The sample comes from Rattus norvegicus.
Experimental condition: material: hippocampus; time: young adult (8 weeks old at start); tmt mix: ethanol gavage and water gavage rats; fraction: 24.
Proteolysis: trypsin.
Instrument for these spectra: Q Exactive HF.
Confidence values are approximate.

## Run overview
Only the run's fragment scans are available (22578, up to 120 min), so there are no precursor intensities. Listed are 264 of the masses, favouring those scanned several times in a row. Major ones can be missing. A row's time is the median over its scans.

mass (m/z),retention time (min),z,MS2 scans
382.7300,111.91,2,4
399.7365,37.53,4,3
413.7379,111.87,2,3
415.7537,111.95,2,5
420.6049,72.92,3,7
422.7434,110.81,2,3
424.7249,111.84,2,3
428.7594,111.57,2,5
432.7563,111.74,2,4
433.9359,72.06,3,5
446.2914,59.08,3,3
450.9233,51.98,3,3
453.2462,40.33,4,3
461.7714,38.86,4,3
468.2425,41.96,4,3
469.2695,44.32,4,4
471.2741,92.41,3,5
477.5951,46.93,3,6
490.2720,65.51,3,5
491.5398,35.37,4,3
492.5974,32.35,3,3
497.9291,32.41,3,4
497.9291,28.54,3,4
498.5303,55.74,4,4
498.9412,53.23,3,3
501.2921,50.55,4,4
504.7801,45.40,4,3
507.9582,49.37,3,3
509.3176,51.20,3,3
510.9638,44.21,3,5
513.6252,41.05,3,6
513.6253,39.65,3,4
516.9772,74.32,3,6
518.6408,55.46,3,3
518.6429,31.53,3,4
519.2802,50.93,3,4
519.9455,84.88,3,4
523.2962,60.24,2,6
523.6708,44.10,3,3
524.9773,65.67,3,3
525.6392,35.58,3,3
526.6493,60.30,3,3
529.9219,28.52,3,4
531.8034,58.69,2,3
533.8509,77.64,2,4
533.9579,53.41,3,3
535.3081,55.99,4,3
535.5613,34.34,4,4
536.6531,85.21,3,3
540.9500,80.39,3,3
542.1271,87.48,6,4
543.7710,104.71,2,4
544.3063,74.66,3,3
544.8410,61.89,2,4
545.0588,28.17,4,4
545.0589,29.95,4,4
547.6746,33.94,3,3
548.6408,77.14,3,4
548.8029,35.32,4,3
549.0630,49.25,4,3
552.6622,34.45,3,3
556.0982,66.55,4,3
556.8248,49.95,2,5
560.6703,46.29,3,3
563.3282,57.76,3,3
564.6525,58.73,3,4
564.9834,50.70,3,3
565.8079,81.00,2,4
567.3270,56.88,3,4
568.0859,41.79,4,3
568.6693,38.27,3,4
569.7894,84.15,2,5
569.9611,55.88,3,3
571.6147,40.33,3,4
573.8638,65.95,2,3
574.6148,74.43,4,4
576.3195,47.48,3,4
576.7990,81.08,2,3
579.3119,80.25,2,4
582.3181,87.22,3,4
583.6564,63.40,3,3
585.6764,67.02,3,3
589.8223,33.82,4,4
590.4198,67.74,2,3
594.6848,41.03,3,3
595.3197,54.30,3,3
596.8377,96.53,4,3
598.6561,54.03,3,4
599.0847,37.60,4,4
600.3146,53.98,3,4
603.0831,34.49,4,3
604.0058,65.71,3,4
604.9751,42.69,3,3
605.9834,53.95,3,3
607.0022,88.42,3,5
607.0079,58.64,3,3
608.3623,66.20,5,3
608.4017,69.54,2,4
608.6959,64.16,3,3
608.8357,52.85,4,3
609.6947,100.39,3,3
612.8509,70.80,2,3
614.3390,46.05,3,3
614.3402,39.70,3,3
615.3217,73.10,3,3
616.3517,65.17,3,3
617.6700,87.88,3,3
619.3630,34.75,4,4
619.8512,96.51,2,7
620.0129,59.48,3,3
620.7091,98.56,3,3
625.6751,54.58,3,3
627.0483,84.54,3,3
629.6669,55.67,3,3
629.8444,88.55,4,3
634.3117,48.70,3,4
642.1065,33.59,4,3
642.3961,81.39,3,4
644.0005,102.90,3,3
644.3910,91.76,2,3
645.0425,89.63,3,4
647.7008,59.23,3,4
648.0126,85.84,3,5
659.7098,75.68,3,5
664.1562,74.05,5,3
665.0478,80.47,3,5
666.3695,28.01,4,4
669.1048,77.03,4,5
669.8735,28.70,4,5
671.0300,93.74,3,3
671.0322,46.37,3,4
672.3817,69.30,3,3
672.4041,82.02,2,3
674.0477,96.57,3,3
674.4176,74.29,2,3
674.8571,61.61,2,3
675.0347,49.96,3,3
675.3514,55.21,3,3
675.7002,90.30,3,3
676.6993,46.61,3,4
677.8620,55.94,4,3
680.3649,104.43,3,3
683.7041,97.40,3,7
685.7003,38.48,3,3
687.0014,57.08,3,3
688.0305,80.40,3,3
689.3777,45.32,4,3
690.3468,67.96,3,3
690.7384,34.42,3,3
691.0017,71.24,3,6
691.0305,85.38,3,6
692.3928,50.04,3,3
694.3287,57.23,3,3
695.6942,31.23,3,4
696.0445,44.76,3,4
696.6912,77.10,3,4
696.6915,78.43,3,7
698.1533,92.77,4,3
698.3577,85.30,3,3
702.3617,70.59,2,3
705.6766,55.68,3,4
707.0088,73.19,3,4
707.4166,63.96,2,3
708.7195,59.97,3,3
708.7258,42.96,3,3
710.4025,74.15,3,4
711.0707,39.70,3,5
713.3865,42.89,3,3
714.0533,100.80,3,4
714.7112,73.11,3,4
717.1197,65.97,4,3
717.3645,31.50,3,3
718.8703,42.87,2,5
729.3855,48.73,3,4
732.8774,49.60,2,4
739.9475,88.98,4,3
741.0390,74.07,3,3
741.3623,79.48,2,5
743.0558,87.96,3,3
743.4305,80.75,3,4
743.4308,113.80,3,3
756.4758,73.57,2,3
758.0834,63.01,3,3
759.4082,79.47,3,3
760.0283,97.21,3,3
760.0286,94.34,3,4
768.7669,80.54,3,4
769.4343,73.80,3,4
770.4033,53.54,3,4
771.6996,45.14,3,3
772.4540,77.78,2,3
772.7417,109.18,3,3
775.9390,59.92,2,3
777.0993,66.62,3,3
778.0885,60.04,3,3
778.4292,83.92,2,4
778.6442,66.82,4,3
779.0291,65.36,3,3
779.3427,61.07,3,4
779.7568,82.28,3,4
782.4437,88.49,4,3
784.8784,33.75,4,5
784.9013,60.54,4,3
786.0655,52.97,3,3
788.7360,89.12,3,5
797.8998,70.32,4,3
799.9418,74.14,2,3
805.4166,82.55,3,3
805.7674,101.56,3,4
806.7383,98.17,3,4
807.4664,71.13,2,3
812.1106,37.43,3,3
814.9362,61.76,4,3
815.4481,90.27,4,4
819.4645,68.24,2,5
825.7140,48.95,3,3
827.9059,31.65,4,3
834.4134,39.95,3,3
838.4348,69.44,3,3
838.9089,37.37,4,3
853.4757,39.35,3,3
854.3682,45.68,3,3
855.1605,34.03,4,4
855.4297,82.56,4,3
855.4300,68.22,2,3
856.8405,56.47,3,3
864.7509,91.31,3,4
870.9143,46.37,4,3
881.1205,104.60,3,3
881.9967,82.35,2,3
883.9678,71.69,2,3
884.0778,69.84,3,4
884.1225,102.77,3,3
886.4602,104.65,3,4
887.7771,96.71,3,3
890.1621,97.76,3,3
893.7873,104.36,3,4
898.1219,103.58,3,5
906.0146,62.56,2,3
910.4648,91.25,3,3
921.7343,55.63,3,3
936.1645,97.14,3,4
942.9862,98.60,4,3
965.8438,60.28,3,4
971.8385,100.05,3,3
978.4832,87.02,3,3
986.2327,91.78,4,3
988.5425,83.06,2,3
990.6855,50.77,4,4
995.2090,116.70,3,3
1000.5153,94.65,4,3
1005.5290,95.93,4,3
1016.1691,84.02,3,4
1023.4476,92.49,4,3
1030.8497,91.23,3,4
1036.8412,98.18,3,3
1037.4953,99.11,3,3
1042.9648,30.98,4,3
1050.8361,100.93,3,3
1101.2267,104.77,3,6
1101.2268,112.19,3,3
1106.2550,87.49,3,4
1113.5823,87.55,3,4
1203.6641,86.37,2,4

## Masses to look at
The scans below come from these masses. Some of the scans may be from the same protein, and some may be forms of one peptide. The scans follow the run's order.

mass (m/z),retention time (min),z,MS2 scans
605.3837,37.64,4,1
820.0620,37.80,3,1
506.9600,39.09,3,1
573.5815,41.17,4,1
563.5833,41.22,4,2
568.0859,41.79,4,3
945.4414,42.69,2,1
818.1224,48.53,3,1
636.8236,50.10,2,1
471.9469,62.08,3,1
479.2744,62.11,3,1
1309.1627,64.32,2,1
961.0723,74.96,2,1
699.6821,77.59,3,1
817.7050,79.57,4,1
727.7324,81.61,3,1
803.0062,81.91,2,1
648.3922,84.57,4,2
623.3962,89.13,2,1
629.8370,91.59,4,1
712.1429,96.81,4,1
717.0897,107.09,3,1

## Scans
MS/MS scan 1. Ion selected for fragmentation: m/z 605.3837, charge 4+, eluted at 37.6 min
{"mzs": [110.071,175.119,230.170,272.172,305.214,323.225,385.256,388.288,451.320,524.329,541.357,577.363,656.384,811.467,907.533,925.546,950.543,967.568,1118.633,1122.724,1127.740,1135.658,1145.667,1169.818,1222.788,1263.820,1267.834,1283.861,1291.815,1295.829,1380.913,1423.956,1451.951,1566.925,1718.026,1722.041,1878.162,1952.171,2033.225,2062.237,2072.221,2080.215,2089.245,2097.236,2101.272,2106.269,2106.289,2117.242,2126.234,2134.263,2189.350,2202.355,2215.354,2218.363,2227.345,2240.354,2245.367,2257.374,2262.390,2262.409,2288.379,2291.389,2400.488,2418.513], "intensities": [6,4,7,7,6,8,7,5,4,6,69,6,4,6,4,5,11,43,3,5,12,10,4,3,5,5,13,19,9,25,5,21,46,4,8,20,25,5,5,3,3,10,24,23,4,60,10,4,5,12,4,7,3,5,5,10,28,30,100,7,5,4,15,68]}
Hits:
#1 [TMTpro]-K[TMTpro]K[TMTpro]NPAPTIDIRPR (0.99)
Fragment annotation:
175.119: y1
272.172: y2
305.214: tag ion
524.329: y4-NH3
541.357: y4
656.384: y5
950.543: y8-NH3
967.568: y8
1118.633: y10-NH3
1135.658: y10
1169.818: b2
1283.861: b3
1380.913: b4
1423.956: a5
1451.951: b5
1878.162: b9
2418.513: precursor

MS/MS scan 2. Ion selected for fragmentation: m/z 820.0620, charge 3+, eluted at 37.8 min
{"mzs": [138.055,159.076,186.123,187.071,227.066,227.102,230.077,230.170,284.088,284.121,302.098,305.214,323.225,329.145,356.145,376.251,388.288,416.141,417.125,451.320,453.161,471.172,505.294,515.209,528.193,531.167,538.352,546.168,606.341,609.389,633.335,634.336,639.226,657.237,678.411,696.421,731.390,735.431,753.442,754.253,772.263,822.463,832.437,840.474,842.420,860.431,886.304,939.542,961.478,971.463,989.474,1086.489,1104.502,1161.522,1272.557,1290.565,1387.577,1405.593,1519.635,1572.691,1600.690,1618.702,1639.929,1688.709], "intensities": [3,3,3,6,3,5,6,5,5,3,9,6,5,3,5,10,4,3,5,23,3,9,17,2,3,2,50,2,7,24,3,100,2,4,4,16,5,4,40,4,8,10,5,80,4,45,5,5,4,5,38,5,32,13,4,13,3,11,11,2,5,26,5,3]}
Hits:
#1 [TMTpro]-AEEPEEDGEDNVSGSASK[TMTpro] (0.99)
Fragment annotation:
159.076: int SA
187.071: int GE
227.102: int EP
230.077: int DN
284.088: int EDG-H2O
302.098: int EDG
305.214: tag ion
329.145: int DNV
356.145: int EEP
376.251: b1
416.141: int GEDN
417.125: int DGED
451.320: y1
471.172: int PEED
505.294: b2
528.193: int PEEDG
538.352: y2
606.341: a3
609.389: y3
634.336: b3
657.237: int PEEDGE
678.411: y4-H2O
696.421: y4
731.390: b4
735.431: y5-H2O
753.442: y5
822.463: y6-H2O
832.437: a5
840.474: y6
842.420: b5-H2O
860.431: b5
939.542: y7
961.478: a6
971.463: b6-H2O
989.474: b6
1086.489: b7-H2O
1104.502: b7
1161.522: b8
1272.557: b9-H2O
1290.565: b9
1387.577: b10-H2O
1405.593: b10
1519.635: b11
1600.690: b12-H2O
1618.702: b12
1688.709: b13-NH3

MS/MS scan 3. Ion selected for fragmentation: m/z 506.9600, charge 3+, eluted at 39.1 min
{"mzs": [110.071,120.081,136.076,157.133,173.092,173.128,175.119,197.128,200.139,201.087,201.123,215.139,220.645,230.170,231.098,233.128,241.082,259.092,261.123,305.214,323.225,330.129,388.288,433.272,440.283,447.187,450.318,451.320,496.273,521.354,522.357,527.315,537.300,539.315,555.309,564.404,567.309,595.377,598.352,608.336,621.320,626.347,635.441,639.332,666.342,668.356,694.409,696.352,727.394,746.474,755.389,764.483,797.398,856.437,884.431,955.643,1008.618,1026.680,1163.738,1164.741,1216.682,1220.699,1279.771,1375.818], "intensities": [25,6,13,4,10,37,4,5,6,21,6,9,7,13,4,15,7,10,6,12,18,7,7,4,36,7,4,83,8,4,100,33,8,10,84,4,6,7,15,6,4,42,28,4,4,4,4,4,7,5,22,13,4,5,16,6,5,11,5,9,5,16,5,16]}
Hits:
#1 [TMTpro]-SYAEELAK[TMTpro] (0.99)
Fragment annotation:
136.076: Imm-Y
173.092: int AE-CO
201.087: int AE
231.098: int EE-CO
241.082: int EE-H2O
259.092: int EE
305.214: tag ion
330.129: int AEE
451.320: y1
522.357: y2
527.315: a2
537.300: b2-H2O
555.309: b2
598.352: a3
608.336: b3-H2O
626.347: b3
635.441: y3
727.394: a4
746.474: y4-H2O
755.389: b4
764.483: y4
856.437: a5
884.431: b5

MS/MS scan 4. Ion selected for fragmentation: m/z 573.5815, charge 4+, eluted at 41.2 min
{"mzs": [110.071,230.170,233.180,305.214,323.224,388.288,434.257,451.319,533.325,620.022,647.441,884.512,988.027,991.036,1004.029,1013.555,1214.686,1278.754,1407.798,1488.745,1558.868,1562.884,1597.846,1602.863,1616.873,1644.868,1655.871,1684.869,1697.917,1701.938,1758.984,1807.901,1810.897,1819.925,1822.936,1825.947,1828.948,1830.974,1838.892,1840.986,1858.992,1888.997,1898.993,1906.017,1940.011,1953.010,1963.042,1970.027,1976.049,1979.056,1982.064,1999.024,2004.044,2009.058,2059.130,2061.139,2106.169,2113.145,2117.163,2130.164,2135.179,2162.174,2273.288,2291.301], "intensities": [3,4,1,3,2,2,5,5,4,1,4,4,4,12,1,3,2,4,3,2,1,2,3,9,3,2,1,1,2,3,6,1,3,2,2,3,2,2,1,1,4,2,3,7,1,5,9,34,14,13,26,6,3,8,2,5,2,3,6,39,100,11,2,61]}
Hits: unknown

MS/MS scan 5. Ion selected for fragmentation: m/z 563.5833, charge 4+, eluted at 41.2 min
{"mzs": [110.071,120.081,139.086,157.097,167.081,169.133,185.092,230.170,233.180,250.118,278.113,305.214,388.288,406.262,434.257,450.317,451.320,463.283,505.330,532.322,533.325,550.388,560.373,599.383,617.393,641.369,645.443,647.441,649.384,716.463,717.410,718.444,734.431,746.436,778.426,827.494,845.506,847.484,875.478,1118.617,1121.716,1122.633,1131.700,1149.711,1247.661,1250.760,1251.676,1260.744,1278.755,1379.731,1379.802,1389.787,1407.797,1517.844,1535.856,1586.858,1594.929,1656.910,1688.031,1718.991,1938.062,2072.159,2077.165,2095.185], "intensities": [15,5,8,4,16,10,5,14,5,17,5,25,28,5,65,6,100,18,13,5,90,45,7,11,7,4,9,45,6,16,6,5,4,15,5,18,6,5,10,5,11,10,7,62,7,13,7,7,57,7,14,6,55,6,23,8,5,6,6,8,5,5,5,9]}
Hits:
#1 [TMTpro]-EVPSK[TMTpro]EEQS[Dehydrated]PVK[TMTpro] (0.90)
Fragment annotation:
139.086: int S[Dehydrated]P-CO
157.097: int PS-CO
167.081: int S[Dehydrated]P
185.092: int PS
305.214: tag ion
406.262: a1
434.257: b1
451.320: y1
505.330: a2
533.325: b2
550.388: y2
599.383: int PSK[TMTpro]-H2O
617.393: int PSK[TMTpro]
647.441: y3
649.384: int SK[TMTpro]E
716.463: y4
717.410: b4
746.436: int PSK[TMTpro]E
778.426: int SK[TMTpro]EE
827.494: y5-NH3
875.478: int PSK[TMTpro]EE
1121.716: a5
1131.700: b5-H2O
1149.711: b5
1250.760: a6
1260.744: b6-H2O
1278.755: b6
1379.802: a7
1389.787: b7-H2O
1407.797: b7
1517.844: b8-H2O
1535.856: b8
1586.858: b9-H2O
1718.991: y10

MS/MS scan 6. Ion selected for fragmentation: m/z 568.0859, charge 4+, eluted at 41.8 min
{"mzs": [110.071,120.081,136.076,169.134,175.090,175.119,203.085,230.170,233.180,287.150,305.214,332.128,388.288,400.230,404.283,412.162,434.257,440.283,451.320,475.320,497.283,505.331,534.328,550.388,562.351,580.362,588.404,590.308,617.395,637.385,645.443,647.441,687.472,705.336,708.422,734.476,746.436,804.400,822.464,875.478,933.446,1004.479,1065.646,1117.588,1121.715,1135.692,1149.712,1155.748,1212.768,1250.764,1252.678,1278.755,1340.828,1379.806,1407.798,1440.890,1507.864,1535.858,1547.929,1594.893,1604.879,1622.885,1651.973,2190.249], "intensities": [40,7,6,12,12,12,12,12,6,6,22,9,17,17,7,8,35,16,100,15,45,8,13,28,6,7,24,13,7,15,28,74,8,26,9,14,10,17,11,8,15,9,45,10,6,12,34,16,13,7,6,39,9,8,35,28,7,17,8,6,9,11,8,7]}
Against scan 5, the neutral mass is about 18.01 Da heavier. Recurring here: that scan's b1, b5, b6, b7, b8, y1, y2 and y3. Shifted by that mass: scan 5's y4 to 734.476.
Hits:
#1 [TMTpro]-EVPSK[TMTpro]EEQSPVK[TMTpro] (0.99)
Fragment annotation:
305.214: tag ion
434.257: b1
451.320: y1
505.331: a2
550.388: y2
617.395: int PSK[TMTpro]
647.441: y3
734.476: y4
746.436: int PSK[TMTpro]E
875.478: int PSK[TMTpro]EE
1121.715: a5
1149.712: b5
1250.764: a6
1278.755: b6
1379.806: a7
1407.798: b7
1507.864: a8
1535.858: b8
1594.893: a9
1604.879: b9-H2O
1622.885: b9

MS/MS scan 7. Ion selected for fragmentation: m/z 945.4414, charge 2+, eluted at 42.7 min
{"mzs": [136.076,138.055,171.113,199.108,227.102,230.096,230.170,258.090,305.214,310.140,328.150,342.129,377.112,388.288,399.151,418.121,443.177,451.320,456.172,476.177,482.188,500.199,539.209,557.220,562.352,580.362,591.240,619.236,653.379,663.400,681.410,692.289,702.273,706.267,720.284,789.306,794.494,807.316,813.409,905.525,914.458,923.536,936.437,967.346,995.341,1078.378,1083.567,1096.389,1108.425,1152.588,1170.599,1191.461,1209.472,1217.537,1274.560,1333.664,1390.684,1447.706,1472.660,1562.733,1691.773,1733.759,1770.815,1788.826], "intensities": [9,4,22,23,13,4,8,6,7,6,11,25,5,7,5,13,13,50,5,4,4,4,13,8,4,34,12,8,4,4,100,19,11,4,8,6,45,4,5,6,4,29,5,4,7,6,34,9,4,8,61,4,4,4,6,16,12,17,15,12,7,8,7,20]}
Hits:
#1 TPEDGGYSC[Carbamidomethyl]EITEK[TMTpro] (0.99)
Fragment annotation:
136.076: Imm-Y
171.113: a2
199.108: b2
227.102: int PE
305.214: tag ion
310.140: b3-H2O
328.150: b3
342.129: int PED
377.112: int SC[Carbamidomethyl]E
399.151: int PEDG
443.177: b4
451.320: y1
456.172: int PEDGG
482.188: b5-H2O
500.199: b5
539.209: b6-H2O
557.220: b6
562.352: y2-H2O
580.362: y2
619.236: int PEDGGY
663.400: y3-H2O
681.410: y3
692.289: a7
702.273: b7-H2O
720.284: b7
789.306: b8-H2O
794.494: y4
807.316: b8
905.525: y5-H2O
923.536: y5
936.437: precursor-H2O 2+
967.346: b9
1078.378: b10-H2O
1083.567: y6
1096.389: b10
1152.588: y7-H2O
1170.599: y7
1191.461: b11-H2O
1209.472: b11
1333.664: y8
1390.684: y9
1447.706: y10
1562.733: y11
1691.773: y12
1770.815: y13-H2O
1788.826: y13

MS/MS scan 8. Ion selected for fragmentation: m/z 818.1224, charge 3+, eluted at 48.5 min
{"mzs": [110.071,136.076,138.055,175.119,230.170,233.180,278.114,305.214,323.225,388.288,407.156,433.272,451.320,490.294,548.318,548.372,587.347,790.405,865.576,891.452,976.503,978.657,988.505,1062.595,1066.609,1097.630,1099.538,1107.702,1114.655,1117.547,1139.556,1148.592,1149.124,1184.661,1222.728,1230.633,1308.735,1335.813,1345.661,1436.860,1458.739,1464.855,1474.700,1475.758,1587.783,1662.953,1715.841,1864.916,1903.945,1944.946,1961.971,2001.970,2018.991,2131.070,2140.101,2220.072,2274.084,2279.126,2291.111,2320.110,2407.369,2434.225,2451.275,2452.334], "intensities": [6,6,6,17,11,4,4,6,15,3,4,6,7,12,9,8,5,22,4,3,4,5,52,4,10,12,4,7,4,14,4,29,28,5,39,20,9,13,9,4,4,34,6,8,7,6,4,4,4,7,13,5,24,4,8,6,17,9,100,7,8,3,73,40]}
Hits:
#1 [TMTpro]-K[TMTpro]QLEDIEPTPSSSSAVR (0.99)
Fragment annotation:
175.119: y1
305.214: tag ion
790.405: y8
865.576: b2
891.452: y9
978.657: b3
988.505: y10
1099.538: y11-H2O
1107.702: b4
1117.547: y11
1222.728: b5
1230.633: y12
1335.813: b6
1345.661: y13
1436.860: a7
1464.855: b7
1474.700: y14
1587.783: y15
1662.953: b9
1715.841: y16

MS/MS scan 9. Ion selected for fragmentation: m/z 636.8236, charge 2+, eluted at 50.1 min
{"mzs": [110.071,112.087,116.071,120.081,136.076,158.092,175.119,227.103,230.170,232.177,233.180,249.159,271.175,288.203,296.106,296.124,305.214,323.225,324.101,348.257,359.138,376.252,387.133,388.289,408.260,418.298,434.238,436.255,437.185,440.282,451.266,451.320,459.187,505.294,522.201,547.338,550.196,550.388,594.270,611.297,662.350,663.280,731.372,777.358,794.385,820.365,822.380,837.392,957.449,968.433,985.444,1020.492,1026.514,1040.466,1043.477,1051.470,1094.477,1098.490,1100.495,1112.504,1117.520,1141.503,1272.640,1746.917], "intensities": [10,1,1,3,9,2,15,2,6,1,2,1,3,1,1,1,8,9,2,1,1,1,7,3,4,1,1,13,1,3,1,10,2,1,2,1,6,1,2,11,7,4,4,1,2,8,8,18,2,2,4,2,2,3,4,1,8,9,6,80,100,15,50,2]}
Hits:
#1 [TMTpro]-MPEC[Carbamidomethyl]YIR (0.99)
Fragment annotation:
112.087: Imm-R-NH3
136.076: Imm-Y
158.092: y1-NH3
175.119: y1
271.175: y2-NH3
288.203: y2
305.214: tag ion
387.133: int PEC[Carbamidomethyl]
408.260: a1
434.238: y3-NH3
436.255: b1
437.185: int C[Carbamidomethyl]YI
451.266: y3
550.196: int PEC[Carbamidomethyl]Y
594.270: y4-NH3
611.297: y4
662.350: b3
663.280: int PEC[Carbamidomethyl]YI
794.385: a4
820.365: y6-NH3
822.380: b4
837.392: y6
957.449: a5
985.444: b5
1272.640: precursor

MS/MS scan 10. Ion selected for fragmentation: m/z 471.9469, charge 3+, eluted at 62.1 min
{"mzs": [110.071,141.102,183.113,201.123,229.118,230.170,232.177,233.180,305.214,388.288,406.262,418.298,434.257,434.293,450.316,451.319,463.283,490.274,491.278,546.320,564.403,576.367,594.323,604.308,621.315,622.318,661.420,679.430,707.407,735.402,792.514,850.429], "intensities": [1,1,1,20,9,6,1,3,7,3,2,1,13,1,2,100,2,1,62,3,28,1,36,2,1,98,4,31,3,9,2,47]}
Hits:
#1 [TMTpro]-EGMIDIK[TMTpro] (0.99)
Fragment annotation:
201.123: int ID-CO
229.118: int ID
305.214: tag ion
406.262: a1
434.257: b1
434.293: y1-NH3
451.319: y1
463.283: a2
491.278: b2
564.403: y2
594.323: a3
604.308: b3-H2O
622.318: b3
661.420: y3-H2O
679.430: y3
707.407: a4
735.402: b4
792.514: y4
850.429: b5

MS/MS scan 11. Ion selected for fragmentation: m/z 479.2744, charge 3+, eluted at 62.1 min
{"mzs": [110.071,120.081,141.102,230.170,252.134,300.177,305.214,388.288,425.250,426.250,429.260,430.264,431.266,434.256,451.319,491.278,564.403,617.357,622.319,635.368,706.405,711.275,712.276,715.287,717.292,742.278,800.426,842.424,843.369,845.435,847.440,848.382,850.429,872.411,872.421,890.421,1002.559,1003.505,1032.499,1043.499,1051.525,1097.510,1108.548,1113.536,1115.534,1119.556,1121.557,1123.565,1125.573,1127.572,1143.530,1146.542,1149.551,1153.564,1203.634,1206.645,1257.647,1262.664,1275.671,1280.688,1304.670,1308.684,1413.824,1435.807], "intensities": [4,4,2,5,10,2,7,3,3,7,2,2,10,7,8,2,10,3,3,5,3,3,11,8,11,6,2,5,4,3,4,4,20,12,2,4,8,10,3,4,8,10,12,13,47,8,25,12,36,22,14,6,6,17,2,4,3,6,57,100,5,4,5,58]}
Hits:
#1 [TMTpro]-EGMIDIK[TMTpro] with a sodium ion in place of a proton (+21.982 Da); the site is not settled (0.40)
Fragment annotation:
305.214: tag ion
434.256: b1
451.319: y1
491.278: b2
564.403: y2
622.319: b3
872.411: b5
1002.559: y6
1435.807: precursor

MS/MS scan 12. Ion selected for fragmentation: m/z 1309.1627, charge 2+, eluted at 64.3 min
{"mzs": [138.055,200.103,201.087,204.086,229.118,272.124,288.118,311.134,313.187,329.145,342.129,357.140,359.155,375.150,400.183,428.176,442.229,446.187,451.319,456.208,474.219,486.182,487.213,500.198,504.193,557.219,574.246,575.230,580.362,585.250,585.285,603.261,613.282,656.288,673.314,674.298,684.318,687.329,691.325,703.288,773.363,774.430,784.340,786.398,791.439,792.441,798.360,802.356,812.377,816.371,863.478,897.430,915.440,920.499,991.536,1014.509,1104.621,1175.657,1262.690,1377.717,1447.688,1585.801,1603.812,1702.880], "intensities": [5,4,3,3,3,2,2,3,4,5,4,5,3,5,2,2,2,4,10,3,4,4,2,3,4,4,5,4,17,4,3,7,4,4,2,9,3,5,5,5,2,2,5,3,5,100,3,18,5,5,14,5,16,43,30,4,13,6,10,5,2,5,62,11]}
Hits:
#1 VESSAEAQIVPEDSALAGAPDEK[TMTpro] (0.99)
Fragment annotation:
200.103: int AQ
201.087: int AE
229.118: b2
272.124: int AEA
288.118: int SAE
311.134: int EAQ-H2O
313.187: int AQI
329.145: int EAQ
342.129: int PED
359.155: int SAEA
375.150: int ESSA
400.183: int AEAQ
442.229: int EAQI
451.319: y1
456.208: b5-H2O
474.219: b5
500.198: int PEDSA
580.362: y2
585.250: b6-H2O
603.261: b6
613.282: int PEDSAL
656.288: b7-H2O
674.298: b7
774.430: y4-H2O
784.340: b8-H2O
792.441: y4
802.356: b8
863.478: y5
897.430: b9-H2O
915.440: b9
920.499: y6
991.536: y7
1014.509: b10
1104.621: y8
1175.657: y9
1262.690: y10
1377.717: y11
1585.801: y13-H2O
1603.812: y13
1702.880: y14

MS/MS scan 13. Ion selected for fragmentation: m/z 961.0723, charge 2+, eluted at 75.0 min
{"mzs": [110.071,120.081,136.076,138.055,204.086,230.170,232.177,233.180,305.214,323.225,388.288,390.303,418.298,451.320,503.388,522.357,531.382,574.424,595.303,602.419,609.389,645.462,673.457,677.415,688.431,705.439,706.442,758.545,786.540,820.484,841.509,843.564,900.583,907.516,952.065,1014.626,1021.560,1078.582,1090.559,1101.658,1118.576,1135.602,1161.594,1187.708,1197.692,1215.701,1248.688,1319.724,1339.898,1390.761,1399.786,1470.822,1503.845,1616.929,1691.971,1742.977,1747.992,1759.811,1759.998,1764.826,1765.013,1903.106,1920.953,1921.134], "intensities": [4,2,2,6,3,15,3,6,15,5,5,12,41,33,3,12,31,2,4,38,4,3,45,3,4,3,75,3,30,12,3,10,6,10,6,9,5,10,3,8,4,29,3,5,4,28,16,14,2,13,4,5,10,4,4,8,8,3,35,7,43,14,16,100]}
Hits:
#1 [TMTpro]-LLAALGGNSNPSAK[TMTpro] (0.99)
Fragment annotation:
305.214: tag ion
390.303: a1
418.298: b1
451.320: y1
503.388: a2
522.357: y2
531.382: b2
574.424: a3
602.419: b3
609.389: y3
645.462: a4
673.457: b4
688.431: y4-H2O
706.442: y4
758.545: a5
786.540: b5
820.484: y5
843.564: b6
900.583: b7
907.516: y6
952.065: precursor-H2O 2+
1014.626: b8
1021.560: y7
1078.582: y8
1101.658: b9
1118.576: y9-NH3
1135.602: y9
1187.708: a10
1197.692: b10-H2O
1215.701: b10
1248.688: y10
1319.724: y11
1390.761: y12
1399.786: b12
1470.822: b13
1503.845: y13
1921.134: precursor

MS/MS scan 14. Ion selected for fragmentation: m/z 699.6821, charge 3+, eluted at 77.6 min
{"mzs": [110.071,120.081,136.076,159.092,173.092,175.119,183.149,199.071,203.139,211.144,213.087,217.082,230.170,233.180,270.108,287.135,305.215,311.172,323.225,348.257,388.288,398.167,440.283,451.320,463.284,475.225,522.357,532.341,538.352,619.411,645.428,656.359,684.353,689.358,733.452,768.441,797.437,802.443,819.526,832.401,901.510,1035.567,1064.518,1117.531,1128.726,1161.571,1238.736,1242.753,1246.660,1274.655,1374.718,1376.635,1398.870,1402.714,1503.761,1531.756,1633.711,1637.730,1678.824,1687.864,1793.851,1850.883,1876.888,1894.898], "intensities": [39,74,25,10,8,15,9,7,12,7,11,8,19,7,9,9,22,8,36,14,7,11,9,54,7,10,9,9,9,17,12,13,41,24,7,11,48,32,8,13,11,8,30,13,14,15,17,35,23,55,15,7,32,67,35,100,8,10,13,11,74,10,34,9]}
Hits:
#1 [TMTpro]-EEDRTEPLQEFDTAL (0.99)
Fragment annotation:
120.081: Imm-F
203.139: y2
305.215: tag ion
832.401: y14 2+
1064.518: b6
1161.571: b7
1246.660: a8
1274.655: b8
1374.718: a9
1402.714: b9
1503.761: a10
1531.756: b10
1678.824: b11
1793.851: b12
1876.888: b13-H2O
1894.898: b13

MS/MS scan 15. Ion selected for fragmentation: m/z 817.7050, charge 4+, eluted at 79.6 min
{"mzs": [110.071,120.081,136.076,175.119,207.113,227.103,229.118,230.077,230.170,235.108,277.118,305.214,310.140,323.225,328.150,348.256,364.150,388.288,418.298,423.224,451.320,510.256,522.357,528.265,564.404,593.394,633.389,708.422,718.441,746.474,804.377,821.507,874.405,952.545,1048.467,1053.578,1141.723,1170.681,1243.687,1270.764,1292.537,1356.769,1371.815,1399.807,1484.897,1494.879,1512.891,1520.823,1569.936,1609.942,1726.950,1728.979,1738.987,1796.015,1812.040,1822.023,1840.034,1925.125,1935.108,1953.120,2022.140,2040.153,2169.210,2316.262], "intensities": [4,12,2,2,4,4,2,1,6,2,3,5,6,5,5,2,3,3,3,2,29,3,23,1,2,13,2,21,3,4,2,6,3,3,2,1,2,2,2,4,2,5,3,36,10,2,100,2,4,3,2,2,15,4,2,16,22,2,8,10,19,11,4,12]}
Hits:
#1 FK[TMTpro]K[TMTpro]EEEIPETISFEMLDAAK[TMTpro] (0.99)
Fragment annotation:
120.081: Imm-F
207.113: int SF-CO
227.103: int PE
229.118: int LD
235.108: int SF
277.118: int FE
305.214: tag ion
310.140: int PET-H2O
328.150: int PET
364.150: int SFE
451.320: y1
522.357: y2
528.265: int PETIS
593.394: y3
708.422: y4
821.507: y5
952.545: y6
1141.723: b4
1270.764: b5
1371.815: a6
1399.807: b6
1484.897: a7
1494.879: b7-H2O
1512.891: b7
1609.942: b8
1738.987: b9
1812.040: a10
1822.023: b10-H2O
1840.034: b10
1925.125: a11
1935.108: b11-H2O
1953.120: b11
2022.140: b12-H2O
2040.153: b12
2169.210: b13-H2O
2316.262: b14

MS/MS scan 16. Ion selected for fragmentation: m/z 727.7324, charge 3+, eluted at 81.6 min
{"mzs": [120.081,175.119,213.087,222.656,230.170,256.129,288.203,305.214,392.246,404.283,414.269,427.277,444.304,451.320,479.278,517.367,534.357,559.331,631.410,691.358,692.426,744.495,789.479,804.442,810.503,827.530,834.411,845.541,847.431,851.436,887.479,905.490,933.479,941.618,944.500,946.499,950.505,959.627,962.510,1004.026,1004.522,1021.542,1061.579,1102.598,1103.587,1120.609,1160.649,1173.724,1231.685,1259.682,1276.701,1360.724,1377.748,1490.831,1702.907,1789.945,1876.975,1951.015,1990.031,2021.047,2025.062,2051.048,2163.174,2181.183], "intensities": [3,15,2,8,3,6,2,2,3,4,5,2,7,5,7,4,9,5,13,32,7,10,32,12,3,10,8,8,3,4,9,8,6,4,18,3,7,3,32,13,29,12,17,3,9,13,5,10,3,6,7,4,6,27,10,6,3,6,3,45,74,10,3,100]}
Hits:
#1 [TMTpro]-SSPDLTGVVAVYEDLRR (0.99)
Fragment annotation:
175.119: y1
213.087: int PD
222.656: y3 2+
305.214: tag ion
392.246: b1
427.277: y3-NH3
444.304: y3
479.278: b2
559.331: y4
691.358: b4
804.442: b5
834.411: y6-NH3
851.436: y6
887.479: b6-H2O
905.490: b6
933.479: y7-NH3
944.500: b7-H2O
950.505: y7
962.510: b7
1004.522: y8-NH3
1021.542: y8
1061.579: b8
1102.598: y9-H2O
1103.587: y9-NH3
1120.609: y9
1160.649: b9
1231.685: b10
1259.682: y11-NH3
1276.701: y11
1360.724: y12-NH3
1377.748: y12
1490.831: y13
1702.907: y15
1789.945: y16
1990.031: b16-NH3
2181.183: precursor

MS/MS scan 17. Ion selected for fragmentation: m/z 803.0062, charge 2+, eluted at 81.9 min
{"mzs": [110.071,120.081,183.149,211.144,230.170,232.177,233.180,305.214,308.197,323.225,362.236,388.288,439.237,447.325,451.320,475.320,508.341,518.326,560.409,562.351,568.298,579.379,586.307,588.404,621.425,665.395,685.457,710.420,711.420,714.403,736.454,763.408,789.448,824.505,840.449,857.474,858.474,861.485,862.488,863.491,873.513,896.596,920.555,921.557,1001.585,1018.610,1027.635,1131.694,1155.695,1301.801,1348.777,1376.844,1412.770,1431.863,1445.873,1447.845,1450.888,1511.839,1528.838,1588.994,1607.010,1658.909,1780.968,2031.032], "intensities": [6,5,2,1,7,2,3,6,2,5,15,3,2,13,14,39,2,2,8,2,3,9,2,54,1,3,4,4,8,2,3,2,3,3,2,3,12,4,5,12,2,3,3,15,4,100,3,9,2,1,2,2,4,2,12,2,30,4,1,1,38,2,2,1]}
Hits:
#1 [TMTpro]-GILPPLMQK[TMTpro] (0.99)
Fragment annotation:
305.214: tag ion
308.197: int LPP
362.236: b1
439.237: int PPLM
447.325: a2
451.320: y1
475.320: b2
560.409: a3
562.351: y2-NH3
579.379: y2
588.404: b3
685.457: b4
710.420: y3
920.555: y5

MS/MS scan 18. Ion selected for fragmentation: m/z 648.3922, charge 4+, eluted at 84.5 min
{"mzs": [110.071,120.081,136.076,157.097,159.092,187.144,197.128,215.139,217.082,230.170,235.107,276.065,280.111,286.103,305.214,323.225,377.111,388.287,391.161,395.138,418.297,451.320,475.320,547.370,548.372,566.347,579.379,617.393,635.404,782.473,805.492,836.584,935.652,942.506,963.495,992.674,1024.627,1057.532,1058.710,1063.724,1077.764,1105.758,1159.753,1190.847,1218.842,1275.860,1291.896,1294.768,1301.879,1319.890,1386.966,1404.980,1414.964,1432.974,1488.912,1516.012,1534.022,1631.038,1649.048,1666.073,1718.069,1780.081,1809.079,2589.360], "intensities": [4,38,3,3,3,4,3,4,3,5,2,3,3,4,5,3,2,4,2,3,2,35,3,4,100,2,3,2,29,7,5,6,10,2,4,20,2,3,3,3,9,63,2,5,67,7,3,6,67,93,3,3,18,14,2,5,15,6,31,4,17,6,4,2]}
Hits:
#1 [TMTpro]-K[TMTpro]VVGLITITDC[Carbamidomethyl]FSPK[TMTpro] (0.99)
Fragment annotation:
120.081: Imm-F
157.097: int VG
187.144: int IT-CO
197.128: int IT-H2O
215.139: int IT
217.082: int TD
235.107: int FS
276.065: int DC[Carbamidomethyl]
305.214: tag ion
377.111: int TDC[Carbamidomethyl]
395.138: int C[Carbamidomethyl]FS
451.320: y1
548.372: y2
617.393: y3-H2O
635.404: y3
782.473: y4
836.584: b2
935.652: b3
942.506: y5
992.674: b4
1057.532: y6
1077.764: a5
1105.758: b5
1190.847: a6
1218.842: b6
1291.896: a7
1301.879: b7-H2O
1319.890: b7
1404.980: a8
1414.964: b8-H2O
1432.974: b8
1516.012: b9-H2O
1534.022: b9
1631.038: b10-H2O
1649.048: b10
1809.079: b11

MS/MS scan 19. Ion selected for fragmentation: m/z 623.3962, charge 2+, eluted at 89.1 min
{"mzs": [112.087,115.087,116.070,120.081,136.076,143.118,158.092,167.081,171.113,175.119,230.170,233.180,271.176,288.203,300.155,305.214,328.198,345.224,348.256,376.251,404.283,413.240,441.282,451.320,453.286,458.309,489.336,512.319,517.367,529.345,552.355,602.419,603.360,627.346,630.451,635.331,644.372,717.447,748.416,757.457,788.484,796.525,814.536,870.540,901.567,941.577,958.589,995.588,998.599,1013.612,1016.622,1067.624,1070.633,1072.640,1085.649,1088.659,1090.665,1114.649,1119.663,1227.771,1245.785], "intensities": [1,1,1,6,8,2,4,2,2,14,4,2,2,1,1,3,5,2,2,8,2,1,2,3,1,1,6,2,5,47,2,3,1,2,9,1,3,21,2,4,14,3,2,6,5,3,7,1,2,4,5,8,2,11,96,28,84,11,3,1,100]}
Hits:
#1 [TMTpro]-AILDALGLR (0.99)
Fragment annotation:
112.087: Imm-R-NH3
158.092: y1-NH3
175.119: y1
271.176: y2-NH3
288.203: y2
300.155: int LDA
305.214: tag ion
328.198: y3-NH3
345.224: y3
348.256: a1
376.251: b1
413.240: int ILDA
441.282: y4-NH3
458.309: y4
489.336: b2
512.319: y5-NH3
529.345: y5
602.419: b3
627.346: y6-NH3
644.372: y6
717.447: b4
757.457: y7
788.484: b5
870.540: y8
901.567: b6
958.589: b7
1245.785: precursor

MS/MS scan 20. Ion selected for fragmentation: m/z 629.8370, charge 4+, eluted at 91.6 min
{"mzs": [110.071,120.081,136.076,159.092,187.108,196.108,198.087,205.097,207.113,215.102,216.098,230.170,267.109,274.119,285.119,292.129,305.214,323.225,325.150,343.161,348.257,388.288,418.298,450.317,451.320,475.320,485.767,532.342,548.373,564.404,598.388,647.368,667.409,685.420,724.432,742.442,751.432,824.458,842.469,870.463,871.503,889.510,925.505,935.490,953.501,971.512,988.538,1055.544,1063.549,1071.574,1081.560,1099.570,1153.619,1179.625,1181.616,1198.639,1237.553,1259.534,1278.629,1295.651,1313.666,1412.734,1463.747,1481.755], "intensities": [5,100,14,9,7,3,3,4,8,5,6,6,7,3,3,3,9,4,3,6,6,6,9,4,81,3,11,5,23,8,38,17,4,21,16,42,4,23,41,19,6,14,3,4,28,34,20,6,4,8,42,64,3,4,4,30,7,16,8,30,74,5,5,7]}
Hits:
#1 [TMTpro]-LGGDGSPT[Dehydrated]QVDVSQFGSFK[TMTpro] (0.45)
#2 [TMTpro]-LGGDGS[Dehydrated]PTQVDVSQFGSFK[TMTpro] (0.40)
The doubt is over which residue is modified.
Fragment annotation (first sequence):
120.081: Imm-F
187.108: int VS
198.087: int SQ-H2O
205.097: int FG
215.102: int VD
216.098: int SQ
274.119: int FGS-H2O
292.129: int FGS
305.214: tag ion
325.150: int GSPT[Dehydrated]
343.161: int QVD
418.298: b1
451.320: y1
475.320: b2
532.342: b3
598.388: y2
647.368: b4
667.409: y3-H2O
685.420: y3
724.432: y4-H2O
742.442: y4
870.463: b7-H2O
871.503: y5-H2O
889.510: y5
935.490: y15 2+
953.501: b8-H2O
971.512: b8
1071.574: a9
1081.560: b9-H2O
1099.570: b9
1181.616: b10-NH3
1198.639: b10
1295.651: b11-H2O
1313.666: b11
1412.734: b12
1481.755: b13-H2O

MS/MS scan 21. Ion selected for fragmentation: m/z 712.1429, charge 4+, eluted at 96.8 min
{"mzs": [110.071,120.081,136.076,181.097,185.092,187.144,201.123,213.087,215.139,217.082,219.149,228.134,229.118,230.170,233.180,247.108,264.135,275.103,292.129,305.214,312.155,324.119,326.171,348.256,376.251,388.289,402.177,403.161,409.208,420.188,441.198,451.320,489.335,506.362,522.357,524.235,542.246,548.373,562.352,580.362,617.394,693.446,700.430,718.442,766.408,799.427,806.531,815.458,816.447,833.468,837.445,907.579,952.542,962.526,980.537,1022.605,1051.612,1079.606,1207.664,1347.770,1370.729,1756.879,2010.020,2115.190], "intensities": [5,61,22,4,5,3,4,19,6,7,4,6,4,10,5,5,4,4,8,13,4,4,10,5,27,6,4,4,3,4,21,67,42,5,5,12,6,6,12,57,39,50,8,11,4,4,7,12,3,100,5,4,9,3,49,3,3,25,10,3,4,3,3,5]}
Hits: none found

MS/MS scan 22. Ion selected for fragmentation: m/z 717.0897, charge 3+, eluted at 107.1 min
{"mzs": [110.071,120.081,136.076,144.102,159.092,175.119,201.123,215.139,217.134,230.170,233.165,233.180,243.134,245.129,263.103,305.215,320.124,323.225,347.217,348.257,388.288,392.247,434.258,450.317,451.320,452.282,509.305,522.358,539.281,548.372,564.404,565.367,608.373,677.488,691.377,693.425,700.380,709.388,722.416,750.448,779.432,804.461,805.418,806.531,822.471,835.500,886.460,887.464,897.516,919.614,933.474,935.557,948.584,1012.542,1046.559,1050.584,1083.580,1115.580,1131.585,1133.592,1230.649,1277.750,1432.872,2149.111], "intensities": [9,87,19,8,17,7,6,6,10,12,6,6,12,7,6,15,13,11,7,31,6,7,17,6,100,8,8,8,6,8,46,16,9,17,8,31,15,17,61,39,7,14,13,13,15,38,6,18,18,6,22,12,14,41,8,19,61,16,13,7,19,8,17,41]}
Hits:
#1 [TMTpro]-FLQGFDAFLELLK[TMTpro] (0.99)
Fragment annotation:
120.081: Imm-F
215.139: int LE-CO
243.134: int LE
263.103: int FD
305.215: tag ion
320.124: int GFD
451.320: y1
452.282: b1
564.404: y2
565.367: b2
677.488: y3
693.425: b3
750.448: b4
806.531: y4
897.516: b5
919.614: y5
1012.542: b6
1083.580: b7
1230.649: b8

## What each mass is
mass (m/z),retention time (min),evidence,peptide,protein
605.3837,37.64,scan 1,[TMTpro]-K[TMTpro]K[TMTpro]NPAPTIDIRPR,Gabrg2
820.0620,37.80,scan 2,[TMTpro]-AEEPEEDGEDNVSGSASK[TMTpro],Map1b
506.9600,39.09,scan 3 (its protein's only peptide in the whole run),[TMTpro]-SYAEELAK[TMTpro],Hsd17b12 (rests on one peptide)
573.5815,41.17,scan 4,not assigned,-
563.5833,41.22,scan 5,[TMTpro]-EVPSK[TMTpro]EEQS[Dehydrated]PVK[TMTpro],Map1b
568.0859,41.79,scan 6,[TMTpro]-EVPSK[TMTpro]EEQSPVK[TMTpro],Map1b
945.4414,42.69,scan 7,TPEDGGYSC[Carbamidomethyl]EITEK[TMTpro],Map1b
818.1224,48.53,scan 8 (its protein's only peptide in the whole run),[TMTpro]-K[TMTpro]QLEDIEPTPSSSSAVR,Wdr70 (rests on one peptide)
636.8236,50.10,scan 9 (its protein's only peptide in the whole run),[TMTpro]-MPEC[Carbamidomethyl]YIR,Lsm4 (rests on one peptide)
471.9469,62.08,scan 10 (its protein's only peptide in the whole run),[TMTpro]-EGMIDIK[TMTpro],Rab6b (rests on one peptide)
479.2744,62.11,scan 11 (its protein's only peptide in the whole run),[TMTpro]-EGMIDIK[TMTpro] with a sodium ion in place of a proton (+21.982 Da); the site is not settled (only a guess),"Rab6b, if the peptide is right (rests on one peptide)"
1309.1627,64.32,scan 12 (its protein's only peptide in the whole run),VESSAEAQIVPEDSALAGAPDEK[TMTpro],Map2 (rests on one peptide)
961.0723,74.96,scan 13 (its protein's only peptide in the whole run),[TMTpro]-LLAALGGNSNPSAK[TMTpro],Rplp2 (rests on one peptide)
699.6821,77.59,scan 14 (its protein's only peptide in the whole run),[TMTpro]-EEDRTEPLQEFDTAL,Phlpp2 (rests on one peptide)
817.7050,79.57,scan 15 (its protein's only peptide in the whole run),FK[TMTpro]K[TMTpro]EEEIPETISFEMLDAAK[TMTpro],Fam162a (rests on one peptide)
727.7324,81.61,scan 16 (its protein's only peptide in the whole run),[TMTpro]-SSPDLTGVVAVYEDLRR,Tom1 (rests on one peptide)
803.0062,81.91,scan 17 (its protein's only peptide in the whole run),[TMTpro]-GILPPLMQK[TMTpro],Slc25a51 (rests on one peptide)
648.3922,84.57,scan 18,[TMTpro]-K[TMTpro]VVGLITITDC[Carbamidomethyl]FSPK[TMTpro],Trappc9
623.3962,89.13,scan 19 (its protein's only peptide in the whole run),[TMTpro]-AILDALGLR,G4 (rests on one peptide)
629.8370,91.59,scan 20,[TMTpro]-LGGDGSPT[Dehydrated]QVDVSQFGSFK[TMTpro] (site uncertain),Map1b
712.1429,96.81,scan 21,not assigned,-
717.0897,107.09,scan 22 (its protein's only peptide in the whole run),[TMTpro]-FLQGFDAFLELLK[TMTpro],Ubr2 (rests on one peptide)

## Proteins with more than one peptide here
- Scans 2, 5, 6, 7 and 20: 4 peptides of Microtubule-associated protein 1B (Map1b, P15205). These scans cover residues 606-617, 944-961, 1489-1507 and 1925-1938 of its 2461 residues.